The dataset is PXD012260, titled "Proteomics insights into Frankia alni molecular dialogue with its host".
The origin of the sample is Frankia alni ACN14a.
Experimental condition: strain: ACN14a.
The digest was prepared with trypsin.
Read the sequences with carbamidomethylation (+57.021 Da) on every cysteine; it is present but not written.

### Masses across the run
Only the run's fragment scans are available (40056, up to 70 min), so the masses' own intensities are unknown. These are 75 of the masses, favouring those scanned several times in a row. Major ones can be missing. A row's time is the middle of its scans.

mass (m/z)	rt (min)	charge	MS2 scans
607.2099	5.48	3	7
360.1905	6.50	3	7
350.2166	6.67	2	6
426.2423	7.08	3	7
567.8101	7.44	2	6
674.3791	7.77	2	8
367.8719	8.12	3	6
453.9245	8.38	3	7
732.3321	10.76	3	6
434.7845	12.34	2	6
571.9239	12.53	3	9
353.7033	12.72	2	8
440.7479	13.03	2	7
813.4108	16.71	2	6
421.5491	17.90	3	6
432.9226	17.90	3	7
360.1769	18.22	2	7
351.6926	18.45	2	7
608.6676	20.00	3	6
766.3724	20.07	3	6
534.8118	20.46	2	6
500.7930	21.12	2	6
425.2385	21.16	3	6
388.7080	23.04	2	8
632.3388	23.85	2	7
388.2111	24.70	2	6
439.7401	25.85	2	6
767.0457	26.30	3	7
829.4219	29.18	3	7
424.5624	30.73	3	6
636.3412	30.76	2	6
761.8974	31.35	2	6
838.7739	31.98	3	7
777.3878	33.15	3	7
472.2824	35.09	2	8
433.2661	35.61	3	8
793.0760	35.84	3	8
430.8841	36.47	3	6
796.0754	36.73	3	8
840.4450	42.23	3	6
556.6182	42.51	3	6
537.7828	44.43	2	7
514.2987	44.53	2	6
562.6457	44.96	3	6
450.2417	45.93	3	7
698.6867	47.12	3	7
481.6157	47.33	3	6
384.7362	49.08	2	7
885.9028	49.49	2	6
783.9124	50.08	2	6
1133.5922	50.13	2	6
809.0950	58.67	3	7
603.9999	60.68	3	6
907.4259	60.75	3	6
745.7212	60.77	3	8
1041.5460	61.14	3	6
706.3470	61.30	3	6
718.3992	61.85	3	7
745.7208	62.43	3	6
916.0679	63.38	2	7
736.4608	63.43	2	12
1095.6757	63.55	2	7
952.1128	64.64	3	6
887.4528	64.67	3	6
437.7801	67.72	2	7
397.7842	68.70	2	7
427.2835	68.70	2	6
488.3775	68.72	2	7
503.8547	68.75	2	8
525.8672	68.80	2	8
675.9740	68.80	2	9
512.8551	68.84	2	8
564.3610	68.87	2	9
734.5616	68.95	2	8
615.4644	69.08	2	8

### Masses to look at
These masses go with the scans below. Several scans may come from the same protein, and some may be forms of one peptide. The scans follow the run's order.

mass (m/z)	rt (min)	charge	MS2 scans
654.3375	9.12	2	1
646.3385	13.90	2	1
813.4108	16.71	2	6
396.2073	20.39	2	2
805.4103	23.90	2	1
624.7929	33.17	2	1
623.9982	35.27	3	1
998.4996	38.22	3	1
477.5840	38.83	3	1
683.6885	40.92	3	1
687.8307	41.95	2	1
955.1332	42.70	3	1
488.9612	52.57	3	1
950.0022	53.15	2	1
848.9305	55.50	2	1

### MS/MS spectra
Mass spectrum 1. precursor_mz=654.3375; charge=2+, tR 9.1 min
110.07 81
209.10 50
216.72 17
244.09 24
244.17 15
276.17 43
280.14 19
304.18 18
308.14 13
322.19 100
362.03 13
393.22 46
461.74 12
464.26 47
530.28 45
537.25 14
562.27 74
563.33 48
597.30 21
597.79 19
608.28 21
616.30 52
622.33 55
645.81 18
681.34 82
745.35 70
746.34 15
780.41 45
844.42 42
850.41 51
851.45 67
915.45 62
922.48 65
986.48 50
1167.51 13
Assignments: 322.19 b3; 681.34 y7-CH4SO; 110.07 H immonium; 562.27 y11(2+); 745.35 y7; 851.45 y9-CH4SO; 922.48 y10-CH4SO; 915.45 y9; 622.33 p-CH4SO(2+); 986.48 y10; 209.10 int(AH); 563.33 b6; 464.26 b5; 393.22 b4; 780.41 y8-CH4SO; 530.28 y11-CH4SO(2+); 844.42 y8; 608.28 y6; 597.79 y12(2+); 280.14 int(AHA); 645.81 p-NH3(2+); 304.18 b3-H2O; 537.25 y5
Candidates, best first: {"LAHAAVHAAM(ox)SGR": "99%"}
Source protein: ATP-dependent 6-phosphofructokinase (pfkA, Q0RHK8)

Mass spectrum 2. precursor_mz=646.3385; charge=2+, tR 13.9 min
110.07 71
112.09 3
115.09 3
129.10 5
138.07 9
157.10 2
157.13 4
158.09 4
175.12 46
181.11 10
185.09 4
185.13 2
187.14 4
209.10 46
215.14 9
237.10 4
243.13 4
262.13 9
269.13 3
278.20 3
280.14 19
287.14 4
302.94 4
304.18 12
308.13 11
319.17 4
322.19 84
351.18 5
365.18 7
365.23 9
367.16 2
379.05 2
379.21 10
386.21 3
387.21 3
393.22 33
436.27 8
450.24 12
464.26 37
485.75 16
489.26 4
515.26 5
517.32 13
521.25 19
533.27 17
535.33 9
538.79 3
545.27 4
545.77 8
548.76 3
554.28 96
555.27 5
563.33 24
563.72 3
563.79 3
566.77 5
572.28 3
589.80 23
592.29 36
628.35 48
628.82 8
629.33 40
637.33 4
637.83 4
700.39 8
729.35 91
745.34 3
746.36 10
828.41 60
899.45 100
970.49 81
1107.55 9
Relative to scan 1, the neutral mass is about 16.00 Da lighter. Recurring here: scan 1's b3, b4, b5 and b6. Shifted by that mass: scan 1's y5 to 521.25, y6 to 592.29, y7 to 729.35, y8 to 828.41, y9 to 899.45.
Assignments: 899.45 y9; 554.28 y11(2+); 729.35 y7; 322.19 b3; 970.49 y10; 110.07 H immonium; 828.41 y8; 175.12 y1; 209.10 int(AH); 464.26 b5; 592.29 y6; 393.22 b4; 563.33 b6; 589.80 y12(2+); 280.14 int(AHA); 521.25 y5; 485.75 y10(2+); 304.18 b3-H2O; 379.21 int(HAAV); 181.11 int(AH-CO); 1107.55 y11; 535.33 a6; 365.23 a4; 436.27 a5; 700.39 b7; 365.18 y7(2+); 351.18 int(AHAA); 157.13 a2; 637.83 p-H2O(2+) isotope; 545.27 y11-H2O(2+); 637.33 p-H2O(2+); 319.17 y3; 158.09 y1-NH3; 112.09 R-NH3 immonium; 185.13 b2
Candidates, best first: {"LAHAAVHAAMSGR": "99%"}
Source protein: ATP-dependent 6-phosphofructokinase (pfkA, Q0RHK8)

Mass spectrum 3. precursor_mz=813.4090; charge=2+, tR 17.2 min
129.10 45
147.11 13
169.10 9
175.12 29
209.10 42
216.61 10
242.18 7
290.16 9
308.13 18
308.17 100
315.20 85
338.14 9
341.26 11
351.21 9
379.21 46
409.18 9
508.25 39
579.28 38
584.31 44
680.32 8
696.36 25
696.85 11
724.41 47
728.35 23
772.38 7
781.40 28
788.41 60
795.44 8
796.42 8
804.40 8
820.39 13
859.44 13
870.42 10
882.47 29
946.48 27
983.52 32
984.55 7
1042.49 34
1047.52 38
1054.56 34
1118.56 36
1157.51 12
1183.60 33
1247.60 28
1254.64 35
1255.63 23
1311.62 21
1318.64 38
Assignments: 308.17 b3; 788.41 y8; 724.41 y8-CH4SO; 379.21 b4; 209.10 int(AH); 508.25 b5; 579.28 b6; 1047.52 y11; 1318.64 y14; 1118.56 y12; 1254.64 y14-CH4SO; 1054.56 y12-CH4SO; 1183.60 y13-CH4SO; 983.52 y11-CH4SO; 175.12 y1; 882.47 y10-CH4SO; 781.40 p-CH4SO(2+); 1247.60 y13; 946.48 y10; 728.35 y15(2+); 820.39 b9-H2O; 859.44 y9; 290.16 b3-H2O; 338.14 int(HAE); 351.21 a4; 409.18 int(AHAE); 169.10 int(AP); 804.40 p-H2O(2+)
Candidates, best first: {"VAHAEATSAPGGM(ox)GVVR": "99%"}
Source protein: ATP-dependent 6-phosphofructokinase (pfkA, Q0RHK8)
Further peaks fit a co-eluting peptide: KLVQDGDGTQPGDPAK/2 at m/z 813.41, with 147.11 y1; 242.18 b2; 315.20 y3; 341.26 b3; 1157.51 y12; 1311.62 b13

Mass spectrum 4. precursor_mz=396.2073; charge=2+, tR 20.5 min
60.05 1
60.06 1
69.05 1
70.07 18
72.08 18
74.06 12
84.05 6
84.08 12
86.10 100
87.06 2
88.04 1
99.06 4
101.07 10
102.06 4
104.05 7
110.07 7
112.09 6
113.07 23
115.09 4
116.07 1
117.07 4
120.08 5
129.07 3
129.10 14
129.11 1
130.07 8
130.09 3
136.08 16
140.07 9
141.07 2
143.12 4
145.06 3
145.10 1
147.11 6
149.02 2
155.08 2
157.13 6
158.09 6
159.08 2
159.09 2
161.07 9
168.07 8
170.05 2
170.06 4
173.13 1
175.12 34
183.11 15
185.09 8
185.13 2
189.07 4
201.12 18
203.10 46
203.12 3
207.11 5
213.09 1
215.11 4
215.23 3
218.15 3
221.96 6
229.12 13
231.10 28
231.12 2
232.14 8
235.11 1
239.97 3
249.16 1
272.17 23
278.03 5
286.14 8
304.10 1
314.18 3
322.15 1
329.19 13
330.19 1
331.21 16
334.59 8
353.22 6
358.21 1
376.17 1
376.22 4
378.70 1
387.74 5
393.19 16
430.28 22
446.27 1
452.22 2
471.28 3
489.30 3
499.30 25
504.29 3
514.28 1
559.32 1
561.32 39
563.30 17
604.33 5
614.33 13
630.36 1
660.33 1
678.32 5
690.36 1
Assignments: 203.10 a2; 561.32 y5; 175.12 y1; 231.10 b2; 430.28 y4; 72.08 V immonium; 331.21 y3; 74.06 a1; 232.14 y2; 104.05 M immonium; 84.05 E-H2O immonium; 158.09 y1-NH3; 112.09 R-NH3 immonium; 102.06 E immonium; 215.11 y2-NH3; 314.18 y3-NH3; 213.09 b2-H2O; 690.36 y6; 129.11 R immonium
Candidates, best first: {"TEMVVGR": "99%"}
Source protein: ATP-dependent 6-phosphofructokinase (pfkA, Q0RHK8)

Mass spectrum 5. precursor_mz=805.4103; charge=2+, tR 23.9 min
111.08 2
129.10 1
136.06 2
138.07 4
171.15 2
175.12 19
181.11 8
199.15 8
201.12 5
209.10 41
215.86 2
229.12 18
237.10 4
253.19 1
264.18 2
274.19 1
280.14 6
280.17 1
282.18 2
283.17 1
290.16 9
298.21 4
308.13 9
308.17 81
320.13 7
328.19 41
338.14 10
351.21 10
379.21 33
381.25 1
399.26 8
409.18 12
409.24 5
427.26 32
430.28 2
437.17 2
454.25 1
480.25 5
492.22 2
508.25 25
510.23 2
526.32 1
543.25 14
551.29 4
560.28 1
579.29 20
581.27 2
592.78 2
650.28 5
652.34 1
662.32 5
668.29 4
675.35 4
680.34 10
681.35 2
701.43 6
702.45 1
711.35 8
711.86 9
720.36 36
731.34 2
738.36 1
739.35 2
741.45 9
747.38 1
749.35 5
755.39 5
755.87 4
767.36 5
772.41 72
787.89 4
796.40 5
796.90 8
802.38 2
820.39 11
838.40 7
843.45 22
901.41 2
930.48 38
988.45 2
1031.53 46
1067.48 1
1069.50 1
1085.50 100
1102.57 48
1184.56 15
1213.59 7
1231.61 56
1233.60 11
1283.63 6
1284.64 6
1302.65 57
Relative to scan 3, this peptide measures about 16.00 Da lighter. The peaks in common include scan 3's b3, b4, b5, b6 and y1. Shifted by that mass: scan 3's y8 to 772.41, y9 to 843.45, y10 to 930.48, y11 to 1031.53, y12 to 1102.57.
Assignments: 308.17 b3; 772.41 y8; 1302.65 y14; 1231.61 y13; 1102.57 y12; 1031.53 y11; 209.10 int(AH); 930.48 y10; 720.36 y15(2+); 379.21 b4; 508.25 b5; 843.45 y9; 579.29 b6; 175.12 y1; 409.18 int(AHAE); 820.39 b9-H2O; 338.14 int(HAE); 351.21 a4; 680.34 b7; 711.86 y15-H2O(2+) isotope; 290.16 b3-H2O; 711.35 y15-H2O(2+); 199.15 int(VV); 181.11 int(AH-CO); 796.90 p-NH3(2+); 1213.59 y13-H2O; 838.40 b9; 320.13 int(HAE-H2O); 1284.64 y14-H2O; 280.14 int(AHA); 749.35 b8-H2O; 796.40 p-H2O(2+); 767.36 b8; 755.39 y8-NH3; 480.25 a5; 662.32 b7-H2O; 551.29 a6; 755.87 y16(2+); 675.35 y7; 430.28 y4; 171.15 int(VV-CO); 274.19 y2
Candidates, best first: {"VAHAEATSAPGGMGVVR": "99%"}
Source protein: ATP-dependent 6-phosphofructokinase (pfkA, Q0RHK8)

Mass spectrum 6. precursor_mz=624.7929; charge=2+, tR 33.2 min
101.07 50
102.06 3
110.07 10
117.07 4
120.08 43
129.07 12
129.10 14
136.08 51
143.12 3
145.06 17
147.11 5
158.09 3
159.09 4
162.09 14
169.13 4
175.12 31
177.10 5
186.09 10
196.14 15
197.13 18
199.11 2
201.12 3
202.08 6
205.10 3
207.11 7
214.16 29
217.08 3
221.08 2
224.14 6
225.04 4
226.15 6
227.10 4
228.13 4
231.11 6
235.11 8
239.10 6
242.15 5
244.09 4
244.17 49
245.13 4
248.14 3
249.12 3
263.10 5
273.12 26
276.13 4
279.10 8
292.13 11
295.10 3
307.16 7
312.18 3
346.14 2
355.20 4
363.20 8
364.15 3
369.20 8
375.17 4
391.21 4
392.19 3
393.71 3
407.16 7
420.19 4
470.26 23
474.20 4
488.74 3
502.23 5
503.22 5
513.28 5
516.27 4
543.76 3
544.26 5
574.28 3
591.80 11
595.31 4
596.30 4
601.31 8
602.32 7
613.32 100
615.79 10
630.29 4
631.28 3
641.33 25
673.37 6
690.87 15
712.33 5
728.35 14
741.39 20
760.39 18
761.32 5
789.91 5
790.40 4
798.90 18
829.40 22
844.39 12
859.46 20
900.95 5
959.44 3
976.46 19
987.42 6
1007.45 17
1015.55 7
Assignments: 613.32 y5; 101.07 Q immonium; 120.08 F immonium; 175.12 y1; 273.12 b3; 829.40 y7; 976.46 y8; 145.06 b2; 728.35 y6; 110.07 H immonium; 369.20 y3; 307.16 y5(2+); 544.26 y9-NH3(2+); 245.13 a3; 596.30 y5-NH3; 516.27 y4; 420.19 b4; 117.07 a2; 158.09 y1-NH3; 312.18 y2; 543.76 y9-H2O(2+); 488.74 y8(2+); 392.19 a4; 959.44 y8-NH3; 364.15 int(FTD); 346.14 int(FTD-H2O)
Candidates, best first: {"SGQFTDPFGHR": "99%"}
Source protein: Conserved protein glyoxalase and dihydroxybiphenyl dioxygenase domain (FRAAL1590, Q0RQD0)

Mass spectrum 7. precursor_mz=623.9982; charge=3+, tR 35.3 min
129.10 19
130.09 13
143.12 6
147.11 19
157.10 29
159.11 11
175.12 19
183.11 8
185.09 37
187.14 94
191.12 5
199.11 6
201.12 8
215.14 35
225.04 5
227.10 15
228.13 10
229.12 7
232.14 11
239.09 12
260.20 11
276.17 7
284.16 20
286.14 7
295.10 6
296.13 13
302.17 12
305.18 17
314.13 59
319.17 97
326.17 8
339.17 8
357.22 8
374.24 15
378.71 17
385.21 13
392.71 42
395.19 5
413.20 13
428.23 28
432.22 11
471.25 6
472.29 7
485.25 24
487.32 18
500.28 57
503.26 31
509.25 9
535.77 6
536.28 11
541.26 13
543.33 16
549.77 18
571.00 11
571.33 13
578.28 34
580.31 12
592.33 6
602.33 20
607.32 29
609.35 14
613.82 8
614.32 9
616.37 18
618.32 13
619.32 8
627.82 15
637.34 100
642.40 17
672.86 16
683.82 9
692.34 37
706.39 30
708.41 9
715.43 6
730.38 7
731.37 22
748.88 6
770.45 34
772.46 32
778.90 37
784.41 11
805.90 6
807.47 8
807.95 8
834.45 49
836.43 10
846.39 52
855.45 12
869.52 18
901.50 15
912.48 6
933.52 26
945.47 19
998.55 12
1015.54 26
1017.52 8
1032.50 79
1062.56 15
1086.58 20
Assignments: 637.34 b5; 319.17 b5(2+); 500.28 b4; 392.71 b6(2+); 692.34 b12(2+); 578.28 b10(2+); 772.46 y7; 428.23 b7(2+); 1015.54 y9; 485.25 b8(2+); 1086.58 y10; 129.10 y1-H2O; 147.11 y1; 616.37 y5; 487.32 y4; 549.77 b9(2+); 627.82 b11(2+); 901.50 y8; 374.24 y3; 609.35 a5; 130.09 y1-NH3; 618.32 p-NH3(3+); 541.26 b9-NH3(2+); 855.45 b7; 784.41 b6; 260.20 y2; 683.82 b12-NH3(2+); 357.22 y3-NH3; 286.14 int(EGV); 472.29 a4; 748.88 b13(2+); 805.90 b14(2+); 715.43 y6
Candidates, best first: {"RITEHFANEGVELNLK": "99%"}
Source protein: ATP-dependent 6-phosphofructokinase (pfkA, Q0RHK8)

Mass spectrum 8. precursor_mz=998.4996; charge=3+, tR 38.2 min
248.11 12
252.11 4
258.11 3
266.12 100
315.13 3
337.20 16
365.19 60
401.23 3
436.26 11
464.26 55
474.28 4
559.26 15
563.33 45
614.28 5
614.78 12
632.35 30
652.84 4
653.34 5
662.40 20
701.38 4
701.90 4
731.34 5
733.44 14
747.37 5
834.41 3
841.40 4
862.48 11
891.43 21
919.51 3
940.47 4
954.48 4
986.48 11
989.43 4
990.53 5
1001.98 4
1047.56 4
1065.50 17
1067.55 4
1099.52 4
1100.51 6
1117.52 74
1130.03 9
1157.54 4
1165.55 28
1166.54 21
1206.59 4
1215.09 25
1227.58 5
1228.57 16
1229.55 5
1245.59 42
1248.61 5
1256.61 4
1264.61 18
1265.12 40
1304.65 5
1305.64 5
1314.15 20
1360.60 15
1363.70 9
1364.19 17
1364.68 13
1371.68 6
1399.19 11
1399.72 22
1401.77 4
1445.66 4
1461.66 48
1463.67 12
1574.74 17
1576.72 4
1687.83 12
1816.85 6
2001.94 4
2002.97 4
Assignments: 266.12 b3; 1117.52 y11; 365.19 b4; 464.26 b5; 1461.66 y14; 563.33 b6; 1245.59 y12; 1265.12 y25(2+) isotope; 632.35 y6; 1165.55 y23(2+); 1215.09 y24(2+); 1399.72 b15-H2O; 891.43 y9; 662.40 b7; 1314.15 y26(2+); 1264.61 y25(2+); 1574.74 y15; 1065.50 y21(2+); 337.20 a4; 1228.57 y12-NH3; 559.26 y11(2+); 1360.60 y13; 733.44 b8; 1687.83 y16; 614.78 y12-NH3(2+); 248.11 b3-H2O; 1399.19 y28(2+); 862.48 b9; 436.26 a5; 1130.03 y22(2+); 1363.70 y27(2+); 1816.85 y17; 1100.51 y11-NH3; 731.34 y14(2+); 614.28 y12-H2O(2+); 1227.58 y12-H2O; 1304.65 b14; 1305.64 y26-NH3(2+); 990.53 b11; 747.37 y7; 652.84 b14(2+); 474.28 y4; 1206.59 y24-NH3(2+); 2001.94 y19; 1099.52 y11-H2O; 1047.56 b12; 919.51 b10; 834.41 y8; 258.11 int(QE); 315.13 int(GQE)
Candidates, best first: {"GHAVVVVAEGAGQELITDQPEGSDASGNRK at M+2": "99%"}
Source protein: ATP-dependent 6-phosphofructokinase (pfkA, Q0RHK8)

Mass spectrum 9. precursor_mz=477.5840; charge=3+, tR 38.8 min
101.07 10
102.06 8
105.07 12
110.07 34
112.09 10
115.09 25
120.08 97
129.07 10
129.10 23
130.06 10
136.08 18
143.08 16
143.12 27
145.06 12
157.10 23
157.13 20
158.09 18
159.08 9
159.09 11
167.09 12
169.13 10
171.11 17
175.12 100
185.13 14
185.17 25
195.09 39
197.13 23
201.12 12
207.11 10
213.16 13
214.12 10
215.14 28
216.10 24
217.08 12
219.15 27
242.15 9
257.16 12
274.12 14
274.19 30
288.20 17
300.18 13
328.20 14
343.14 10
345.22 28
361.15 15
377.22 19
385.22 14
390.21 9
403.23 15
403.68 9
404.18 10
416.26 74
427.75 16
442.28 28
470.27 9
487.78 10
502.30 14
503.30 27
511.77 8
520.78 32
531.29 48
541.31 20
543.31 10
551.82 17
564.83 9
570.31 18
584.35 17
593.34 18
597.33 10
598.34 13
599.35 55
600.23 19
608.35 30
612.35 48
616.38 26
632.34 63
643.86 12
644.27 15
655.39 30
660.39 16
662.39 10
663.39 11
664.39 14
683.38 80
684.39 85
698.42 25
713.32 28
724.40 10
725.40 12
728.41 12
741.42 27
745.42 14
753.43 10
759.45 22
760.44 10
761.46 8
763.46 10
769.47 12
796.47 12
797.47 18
Assignments: 175.12 y1; 120.08 F immonium; 599.35 y5-NH3; 110.07 H immonium; 520.78 y9(2+); 503.30 y4; 616.38 y5; 377.22 y6(2+); 570.31 y10(2+); 158.09 y1-NH3; 427.75 y7(2+); 274.12 b3-H2O; 300.18 y5-NH3(2+); 145.06 b2; 112.09 R-NH3 immonium; 753.43 y6; 390.21 y3; 511.77 y9-H2O(2+)
Candidates, best first: {"GSFVADTHLLNTR": "99%"}
Source protein: Acyl-CoA thioesterase-like C-terminal domain-containing protein (FRAAL4398, Q0RHI6)
Further peaks fit a co-eluting peptide: AREIAAALTDAGLR/3 at m/z 476.60, with 288.20 y2; 345.22 y3; 416.26 y4; 470.27 b4; 531.29 y5; 541.31 b5; 612.35 b6; 632.34 y6; 683.38 b7; 745.42 y7; 796.47 b8

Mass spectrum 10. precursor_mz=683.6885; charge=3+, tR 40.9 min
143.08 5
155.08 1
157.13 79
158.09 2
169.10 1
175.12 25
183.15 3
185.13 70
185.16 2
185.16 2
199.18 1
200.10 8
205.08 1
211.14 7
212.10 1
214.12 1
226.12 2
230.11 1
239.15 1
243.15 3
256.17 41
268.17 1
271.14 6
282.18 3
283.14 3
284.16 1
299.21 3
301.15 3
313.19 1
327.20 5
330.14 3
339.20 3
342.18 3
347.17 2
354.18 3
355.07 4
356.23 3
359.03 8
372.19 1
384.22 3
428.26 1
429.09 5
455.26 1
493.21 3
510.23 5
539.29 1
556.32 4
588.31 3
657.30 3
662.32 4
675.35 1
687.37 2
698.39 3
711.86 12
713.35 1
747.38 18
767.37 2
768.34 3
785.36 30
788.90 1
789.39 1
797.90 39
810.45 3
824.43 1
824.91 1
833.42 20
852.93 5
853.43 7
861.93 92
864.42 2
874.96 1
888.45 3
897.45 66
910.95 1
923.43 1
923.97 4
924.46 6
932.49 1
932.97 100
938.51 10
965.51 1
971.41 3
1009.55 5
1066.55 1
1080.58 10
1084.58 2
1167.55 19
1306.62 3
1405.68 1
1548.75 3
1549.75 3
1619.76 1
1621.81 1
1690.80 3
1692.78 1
Assignments: 932.97 y18(2+); 861.93 y16(2+); 157.13 a2; 185.13 b2; 897.45 y17(2+); 256.17 b3; 797.90 y14(2+); 785.36 y6; 175.12 y1; 833.42 y15(2+); 1167.55 y10; 747.38 y13(2+); 711.86 y12(2+); 200.10 int(AAG); 853.43 y16-NH3(2+); 271.14 int(AAGA); 924.46 y18-NH3(2+); 510.23 y4; 143.08 int(AA); 852.93 y16-H2O(2+); 327.20 b4; 662.32 y11(2+); 923.97 y18-H2O(2+); 556.32 b7; 888.45 y17-H2O(2+); 768.34 y6-NH3; 299.21 a4; 330.14 y3-NH3; 493.21 y4-NH3; 301.15 int(AGAT); 384.22 b5; 657.30 y5; 1306.62 y11-NH3; 356.23 a5; 347.17 y3; 158.09 y1-NH3; 268.17 int(PVA); 455.26 b6; 824.91 y15-NH3(2+); 230.11 int(GAT); 313.19 int(LAAG); 1405.68 y12-NH3; 789.39 y14-NH3(2+); 428.26 int(TAVR); 212.10 int(GAT-H2O); 788.90 y14-H2O(2+)
Candidates, best first: {"ALAAGATAVRPVADQFYGDR": "99%"}
Source protein: Conserved protein glyoxalase and dihydroxybiphenyl dioxygenase domain (FRAAL1590, Q0RQD0)

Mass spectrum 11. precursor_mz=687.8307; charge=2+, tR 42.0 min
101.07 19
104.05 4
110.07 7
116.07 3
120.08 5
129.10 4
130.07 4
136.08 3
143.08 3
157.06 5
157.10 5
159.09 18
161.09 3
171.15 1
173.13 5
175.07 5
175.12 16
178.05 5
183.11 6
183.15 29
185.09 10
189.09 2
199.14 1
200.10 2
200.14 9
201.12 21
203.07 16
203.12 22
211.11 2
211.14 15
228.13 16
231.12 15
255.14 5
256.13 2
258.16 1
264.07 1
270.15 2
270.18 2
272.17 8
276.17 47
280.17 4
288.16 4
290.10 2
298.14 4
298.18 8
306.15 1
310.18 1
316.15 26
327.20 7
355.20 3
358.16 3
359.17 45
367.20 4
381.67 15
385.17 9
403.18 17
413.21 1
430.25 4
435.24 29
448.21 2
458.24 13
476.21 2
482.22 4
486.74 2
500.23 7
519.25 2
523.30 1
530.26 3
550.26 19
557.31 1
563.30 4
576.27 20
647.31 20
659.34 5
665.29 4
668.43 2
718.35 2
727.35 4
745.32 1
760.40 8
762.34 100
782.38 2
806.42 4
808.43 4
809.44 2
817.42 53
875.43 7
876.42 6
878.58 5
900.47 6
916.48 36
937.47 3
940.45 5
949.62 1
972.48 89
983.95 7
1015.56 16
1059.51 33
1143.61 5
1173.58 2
Assignments: 762.34 y6; 972.48 y8; 1059.51 y9; 183.15 int(PI-CO); 435.24 y3; 316.15 b3; 201.12 int(IS); 550.26 y4; 403.18 b4; 203.07 b2; 175.12 y1; 381.67 y6(2+); 211.14 int(PI); 185.09 int(SP); 385.17 b4-H2O; 272.17 y2; 298.18 int(ISP); 875.43 y7; 500.23 b5; 183.11 int(IS-H2O); 157.10 int(SP-CO); 173.13 int(IS-CO); 255.14 y2-NH3; 175.07 a2; 482.22 b5-H2O; 298.14 b3-H2O; 288.16 a3; 280.17 int(ISP-H2O); 665.29 y5; 530.26 y9(2+); 136.08 Y immonium; 486.74 y8(2+); 745.32 y6-NH3
Candidates, best first: {"SDISPIPDDYPR": "99%"}
Source protein: Conserved protein glyoxalase and dihydroxybiphenyl dioxygenase domain (FRAAL1590, Q0RQD0)
Further peaks fit a co-eluting peptide: MVQVVGLAGAGDTR/2 at m/z 687.36, with 231.12 b2; 276.17 y2; 359.17 b3; 448.21 y4; 458.24 b4; 519.25 y5; 557.31 b5; 576.27 y6; 647.31 y7; 760.40 y8; 817.42 y9; 916.48 y10; 1015.56 y11; 1143.61 y12

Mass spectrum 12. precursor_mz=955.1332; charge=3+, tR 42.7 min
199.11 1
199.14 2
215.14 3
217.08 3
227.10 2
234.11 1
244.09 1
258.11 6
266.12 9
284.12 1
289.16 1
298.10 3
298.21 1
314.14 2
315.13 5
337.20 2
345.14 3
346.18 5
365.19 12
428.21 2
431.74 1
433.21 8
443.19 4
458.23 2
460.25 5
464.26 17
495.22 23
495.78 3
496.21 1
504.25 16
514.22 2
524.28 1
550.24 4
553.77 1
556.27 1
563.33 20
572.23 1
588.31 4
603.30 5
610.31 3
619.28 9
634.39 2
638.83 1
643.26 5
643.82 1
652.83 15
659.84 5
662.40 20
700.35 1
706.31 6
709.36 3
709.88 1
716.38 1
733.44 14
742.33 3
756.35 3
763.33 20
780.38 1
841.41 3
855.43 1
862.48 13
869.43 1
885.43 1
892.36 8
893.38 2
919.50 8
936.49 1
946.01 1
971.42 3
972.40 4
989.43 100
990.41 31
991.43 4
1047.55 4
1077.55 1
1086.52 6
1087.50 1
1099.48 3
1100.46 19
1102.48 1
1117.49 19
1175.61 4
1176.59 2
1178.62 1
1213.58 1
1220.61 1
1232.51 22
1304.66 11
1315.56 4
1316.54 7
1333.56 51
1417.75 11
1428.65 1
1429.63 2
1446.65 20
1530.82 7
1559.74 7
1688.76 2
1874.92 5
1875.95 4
Assignments: 989.43 y10; 1333.56 y13; 495.22 y10(2+); 1232.51 y12; 563.33 b6; 763.33 y8; 662.40 b7; 1446.65 y14; 1117.49 y11; 1100.46 y11-NH3; 464.26 b5; 504.25 y5; 652.83 b14(2+); 733.44 b8; 862.48 b9; 365.19 b4; 1304.66 b14; 1417.75 b15; 619.28 y6; 266.12 b3; 919.50 b10; 892.36 y9; 433.21 y4; 1316.54 y13-NH3; 1530.82 b16; 1559.74 y15; 258.11 int(QE); 706.31 y7; 346.18 y3; 315.13 int(GQE); 460.25 b10(2+); 972.40 y10-NH3; 1047.55 b12; 550.24 y11-H2O(2+); 1315.56 y13-H2O; 588.31 b13(2+); 1175.61 b13; 1099.48 y11-H2O; 217.08 int(TD); 709.36 b15(2+); 215.14 int(IT); 345.14 int(TDQ); 971.42 y10-H2O; 495.78 b11(2+); 199.14 int(VV); 314.14 int(GAGQ); 227.10 int(PE); 458.23 int(ITDQ); 1429.63 y14-NH3; 337.20 a4; 1688.76 y16; 428.21 int(GQEL); 524.28 b12(2+); 431.74 b9(2+); 284.12 int(PEG); 1428.65 y14-H2O; 289.16 y2; 244.09 int(DQ); 298.21 int(VVV); 199.11 int(PE-CO); 643.82 b14-H2O(2+); 780.38 y15(2+)
Candidates, best first: {"GHAVVVVAEGAGQELITDQPEGSDASGNR": "99%"}
Source protein: ATP-dependent 6-phosphofructokinase (pfkA, Q0RHK8)

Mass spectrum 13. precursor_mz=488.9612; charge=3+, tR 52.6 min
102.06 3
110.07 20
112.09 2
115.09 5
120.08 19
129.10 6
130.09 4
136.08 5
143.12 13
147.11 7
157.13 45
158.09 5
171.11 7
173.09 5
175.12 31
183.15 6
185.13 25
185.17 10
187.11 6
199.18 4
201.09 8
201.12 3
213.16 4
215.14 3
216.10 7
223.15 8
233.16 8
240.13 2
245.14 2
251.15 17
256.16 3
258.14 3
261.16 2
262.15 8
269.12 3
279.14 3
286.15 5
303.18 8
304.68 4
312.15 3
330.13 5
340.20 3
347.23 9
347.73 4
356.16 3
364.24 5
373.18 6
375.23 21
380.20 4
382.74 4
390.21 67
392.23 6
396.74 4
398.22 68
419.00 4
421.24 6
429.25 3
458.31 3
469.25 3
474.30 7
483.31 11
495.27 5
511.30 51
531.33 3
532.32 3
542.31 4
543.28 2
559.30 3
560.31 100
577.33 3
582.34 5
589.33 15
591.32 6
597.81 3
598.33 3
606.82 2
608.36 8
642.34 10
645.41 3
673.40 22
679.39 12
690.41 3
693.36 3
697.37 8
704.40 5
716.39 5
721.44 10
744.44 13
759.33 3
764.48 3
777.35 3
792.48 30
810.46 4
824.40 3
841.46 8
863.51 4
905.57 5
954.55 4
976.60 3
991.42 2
Assignments: 560.31 y5; 398.22 b3; 390.21 y3; 511.30 b4; 175.12 y1; 792.48 b7; 673.40 y6; 110.07 H immonium; 120.08 F immonium; 251.15 int(IH); 143.12 int(AV-CO); 744.44 y7; 483.31 a4; 721.44 b6; 608.36 b5; 233.16 a2; 223.15 int(IH-CO); 303.18 y2; 171.11 int(AV); 216.10 int(SQ); 373.18 y3-NH3; 187.11 int(VS); 286.15 y2-NH3; 905.57 b8; 158.09 y1-NH3; 364.24 int(IHI); 396.74 b7(2+); 304.68 b5(2+); 380.20 b3-H2O; 976.60 b9; 764.48 a7; 258.14 int(AVS); 240.13 int(AVS-H2O); 261.16 b2; 112.09 R-NH3 immonium; 245.14 y4(2+)
Candidates, best first: {"FIHIPIALAVSQR": "99%"}
Source protein: ATP-dependent 6-phosphofructokinase (pfkA, Q0RHK8)
Further peaks fit a co-eluting peptide: ALAEEIHLMLAEK/3 at m/z 489.93, with 147.11 y1; 185.13 b2; 256.16 b3; 591.32 y5; 704.40 y6; 841.46 y7

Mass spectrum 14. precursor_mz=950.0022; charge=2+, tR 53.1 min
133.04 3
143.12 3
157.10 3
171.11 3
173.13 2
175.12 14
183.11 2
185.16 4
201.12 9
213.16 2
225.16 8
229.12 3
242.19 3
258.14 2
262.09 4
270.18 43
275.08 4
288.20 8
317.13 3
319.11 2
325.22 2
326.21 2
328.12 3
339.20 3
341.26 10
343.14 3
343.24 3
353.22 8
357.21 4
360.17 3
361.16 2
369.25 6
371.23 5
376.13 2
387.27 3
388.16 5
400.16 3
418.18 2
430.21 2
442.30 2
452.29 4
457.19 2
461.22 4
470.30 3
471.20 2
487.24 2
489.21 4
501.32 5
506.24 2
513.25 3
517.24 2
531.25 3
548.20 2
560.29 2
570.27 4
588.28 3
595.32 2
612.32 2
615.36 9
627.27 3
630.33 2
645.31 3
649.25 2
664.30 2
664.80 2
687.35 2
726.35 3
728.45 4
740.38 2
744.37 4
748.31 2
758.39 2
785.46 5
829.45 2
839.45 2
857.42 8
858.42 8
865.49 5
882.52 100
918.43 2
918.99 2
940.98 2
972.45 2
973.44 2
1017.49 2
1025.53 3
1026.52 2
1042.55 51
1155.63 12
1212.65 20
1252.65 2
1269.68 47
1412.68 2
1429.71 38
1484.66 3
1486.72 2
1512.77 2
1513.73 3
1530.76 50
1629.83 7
Assignments: 882.52 y8; 1042.55 y9; 1530.76 y14; 1269.68 y12; 270.18 b3; 1429.71 y13; 1212.65 y11; 175.12 y1; 1155.63 y10; 341.26 a4; 201.12 int(VT); 615.36 y5; 288.20 y2; 1629.83 y15; 369.25 b4; 501.32 y4; 388.16 int(CGGL); 371.23 int(GIVT); 865.49 y8-NH3; 785.46 y7; 262.09 int(TC); 452.29 b5-H2O; 744.37 b8; 275.08 int(CGG); 185.16 int(IV-CO); 728.45 y6; 171.11 int(GI); 470.30 b5; 343.14 int(VTC-H2O); 157.10 b2; 387.27 y3; 1513.73 y14-NH3; 242.19 a3; 133.04 C(cam) immonium; 143.12 int(GI-CO); 630.33 b6; 376.13 int(TCGG); 173.13 int(VT-CO); 1412.68 y13-NH3; 595.32 int(PGLNNV); 612.32 b6-H2O; 442.30 a5; 418.18 int(VTCG); 183.11 int(VT-H2O); 1017.49 b10; 213.16 int(IV); 319.11 int(TCG); 1252.65 y12-NH3; 361.16 int(VTC); 839.45 b9-H2O; 687.35 b7
Candidates, best first: {"VGIVTCGGLCPGLNNVIR": "99%"}
Source protein: ATP-dependent 6-phosphofructokinase (pfkA, Q0RHK8)

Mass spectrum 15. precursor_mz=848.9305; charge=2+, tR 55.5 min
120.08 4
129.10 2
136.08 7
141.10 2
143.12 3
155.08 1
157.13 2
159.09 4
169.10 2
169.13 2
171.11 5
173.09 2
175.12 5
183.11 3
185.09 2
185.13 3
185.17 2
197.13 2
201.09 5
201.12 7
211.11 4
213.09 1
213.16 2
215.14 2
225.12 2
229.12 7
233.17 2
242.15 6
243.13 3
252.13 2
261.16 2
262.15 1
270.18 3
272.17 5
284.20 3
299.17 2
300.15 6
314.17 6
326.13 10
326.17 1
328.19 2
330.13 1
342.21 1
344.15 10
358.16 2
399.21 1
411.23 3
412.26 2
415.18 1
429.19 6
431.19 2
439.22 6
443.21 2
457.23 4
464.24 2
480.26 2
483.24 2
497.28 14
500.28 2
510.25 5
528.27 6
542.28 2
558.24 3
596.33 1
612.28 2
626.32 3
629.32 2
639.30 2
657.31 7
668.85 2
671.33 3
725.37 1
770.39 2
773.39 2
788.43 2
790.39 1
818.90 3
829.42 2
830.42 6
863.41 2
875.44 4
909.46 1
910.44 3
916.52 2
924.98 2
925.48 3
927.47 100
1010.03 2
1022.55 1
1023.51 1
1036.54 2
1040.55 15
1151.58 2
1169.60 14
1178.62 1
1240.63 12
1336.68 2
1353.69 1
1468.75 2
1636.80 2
Assignments: 927.47 y9; 1040.55 y10; 1169.60 y11; 497.28 y5; 1240.63 y12; 326.13 b3-H2O; 344.15 b3; 657.31 b6; 201.12 a2; 229.12 b2; 830.42 y8; 439.22 b4-H2O; 528.27 b5; 314.17 int(LAE); 300.15 int(DLA); 510.25 b5-H2O; 272.17 y2; 175.12 y1; 201.09 int(AE); 457.23 b4; 211.11 b2-H2O; 120.08 F immonium; 185.13 int(LA); 626.32 y6; 910.44 y9-NH3; 243.13 int(EL); 639.30 b6-H2O; 464.24 y9(2+); 1468.75 y14; 1336.68 y13-NH3; 1151.58 y11-H2O; 169.10 int(PA); 480.26 y5-NH3; 770.39 b7; 500.28 a5; 773.39 y7; 328.19 int(VDL); 431.19 int(PGFE); 668.85 y13-NH3(2+); 141.10 int(PA-CO); 215.14 int(EL-CO); 173.09 int(AE-CO); 225.12 int(EL-H2O); 157.13 int(LA-CO); 155.08 int(PG); 909.46 y9-H2O; 1022.55 y10-H2O
Candidates, best first: {"EVDLAELPGFEPAGPR": "99%"}
Source protein: ATP-dependent 6-phosphofructokinase (pfkA, Q0RHK8)

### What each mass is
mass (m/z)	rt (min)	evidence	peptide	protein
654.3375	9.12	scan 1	LAHAAVHAAM(ox)SGR	pfkA
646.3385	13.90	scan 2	LAHAAVHAAMSGR	pfkA
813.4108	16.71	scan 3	VAHAEATSAPGGM(ox)GVVR	pfkA
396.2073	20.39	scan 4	TEMVVGR	pfkA
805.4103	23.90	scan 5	VAHAEATSAPGGMGVVR	pfkA
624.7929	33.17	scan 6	SGQFTDPFGHR	Conserved protein glyoxalase and dihydroxybiphenyl dioxygenase domain (Q0RQD0)
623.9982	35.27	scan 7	RITEHFANEGVELNLK	pfkA
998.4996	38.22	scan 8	GHAVVVVAEGAGQELITDQPEGSDASGNRK at M+2	pfkA
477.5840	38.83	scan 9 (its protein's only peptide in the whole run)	GSFVADTHLLNTR	Acyl-CoA thioesterase-like C-terminal domain-containing protein (Q0RHI6) (rests on one peptide)
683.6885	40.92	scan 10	ALAAGATAVRPVADQFYGDR	Conserved protein glyoxalase and dihydroxybiphenyl dioxygenase domain (Q0RQD0)
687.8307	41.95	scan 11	SDISPIPDDYPR	Conserved protein glyoxalase and dihydroxybiphenyl dioxygenase domain (Q0RQD0)
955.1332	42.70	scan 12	GHAVVVVAEGAGQELITDQPEGSDASGNR	pfkA
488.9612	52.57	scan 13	FIHIPIALAVSQR	pfkA
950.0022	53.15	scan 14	VGIVTCGGLCPGLNNVIR	pfkA
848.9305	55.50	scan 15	EVDLAELPGFEPAGPR	pfkA

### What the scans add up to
- Scans 1, 2, 3, 4, 5, 7, 8, 12, 13, 14 and 15: 9 peptides of ATP-dependent 6-phosphofructokinase (pfkA, Q0RHK8). These scans cover residues 30-45, 57-74, 211-227, 277-306, 317-332, 356-375 and 380-392 of its 416 residues.
- Scans 6, 10 and 11: 3 peptides of Conserved protein glyoxalase and dihydroxybiphenyl dioxygenase domain (FRAAL1590, Q0RQD0). These scans cover residues 2-13 and 99-129 of its 154 residues.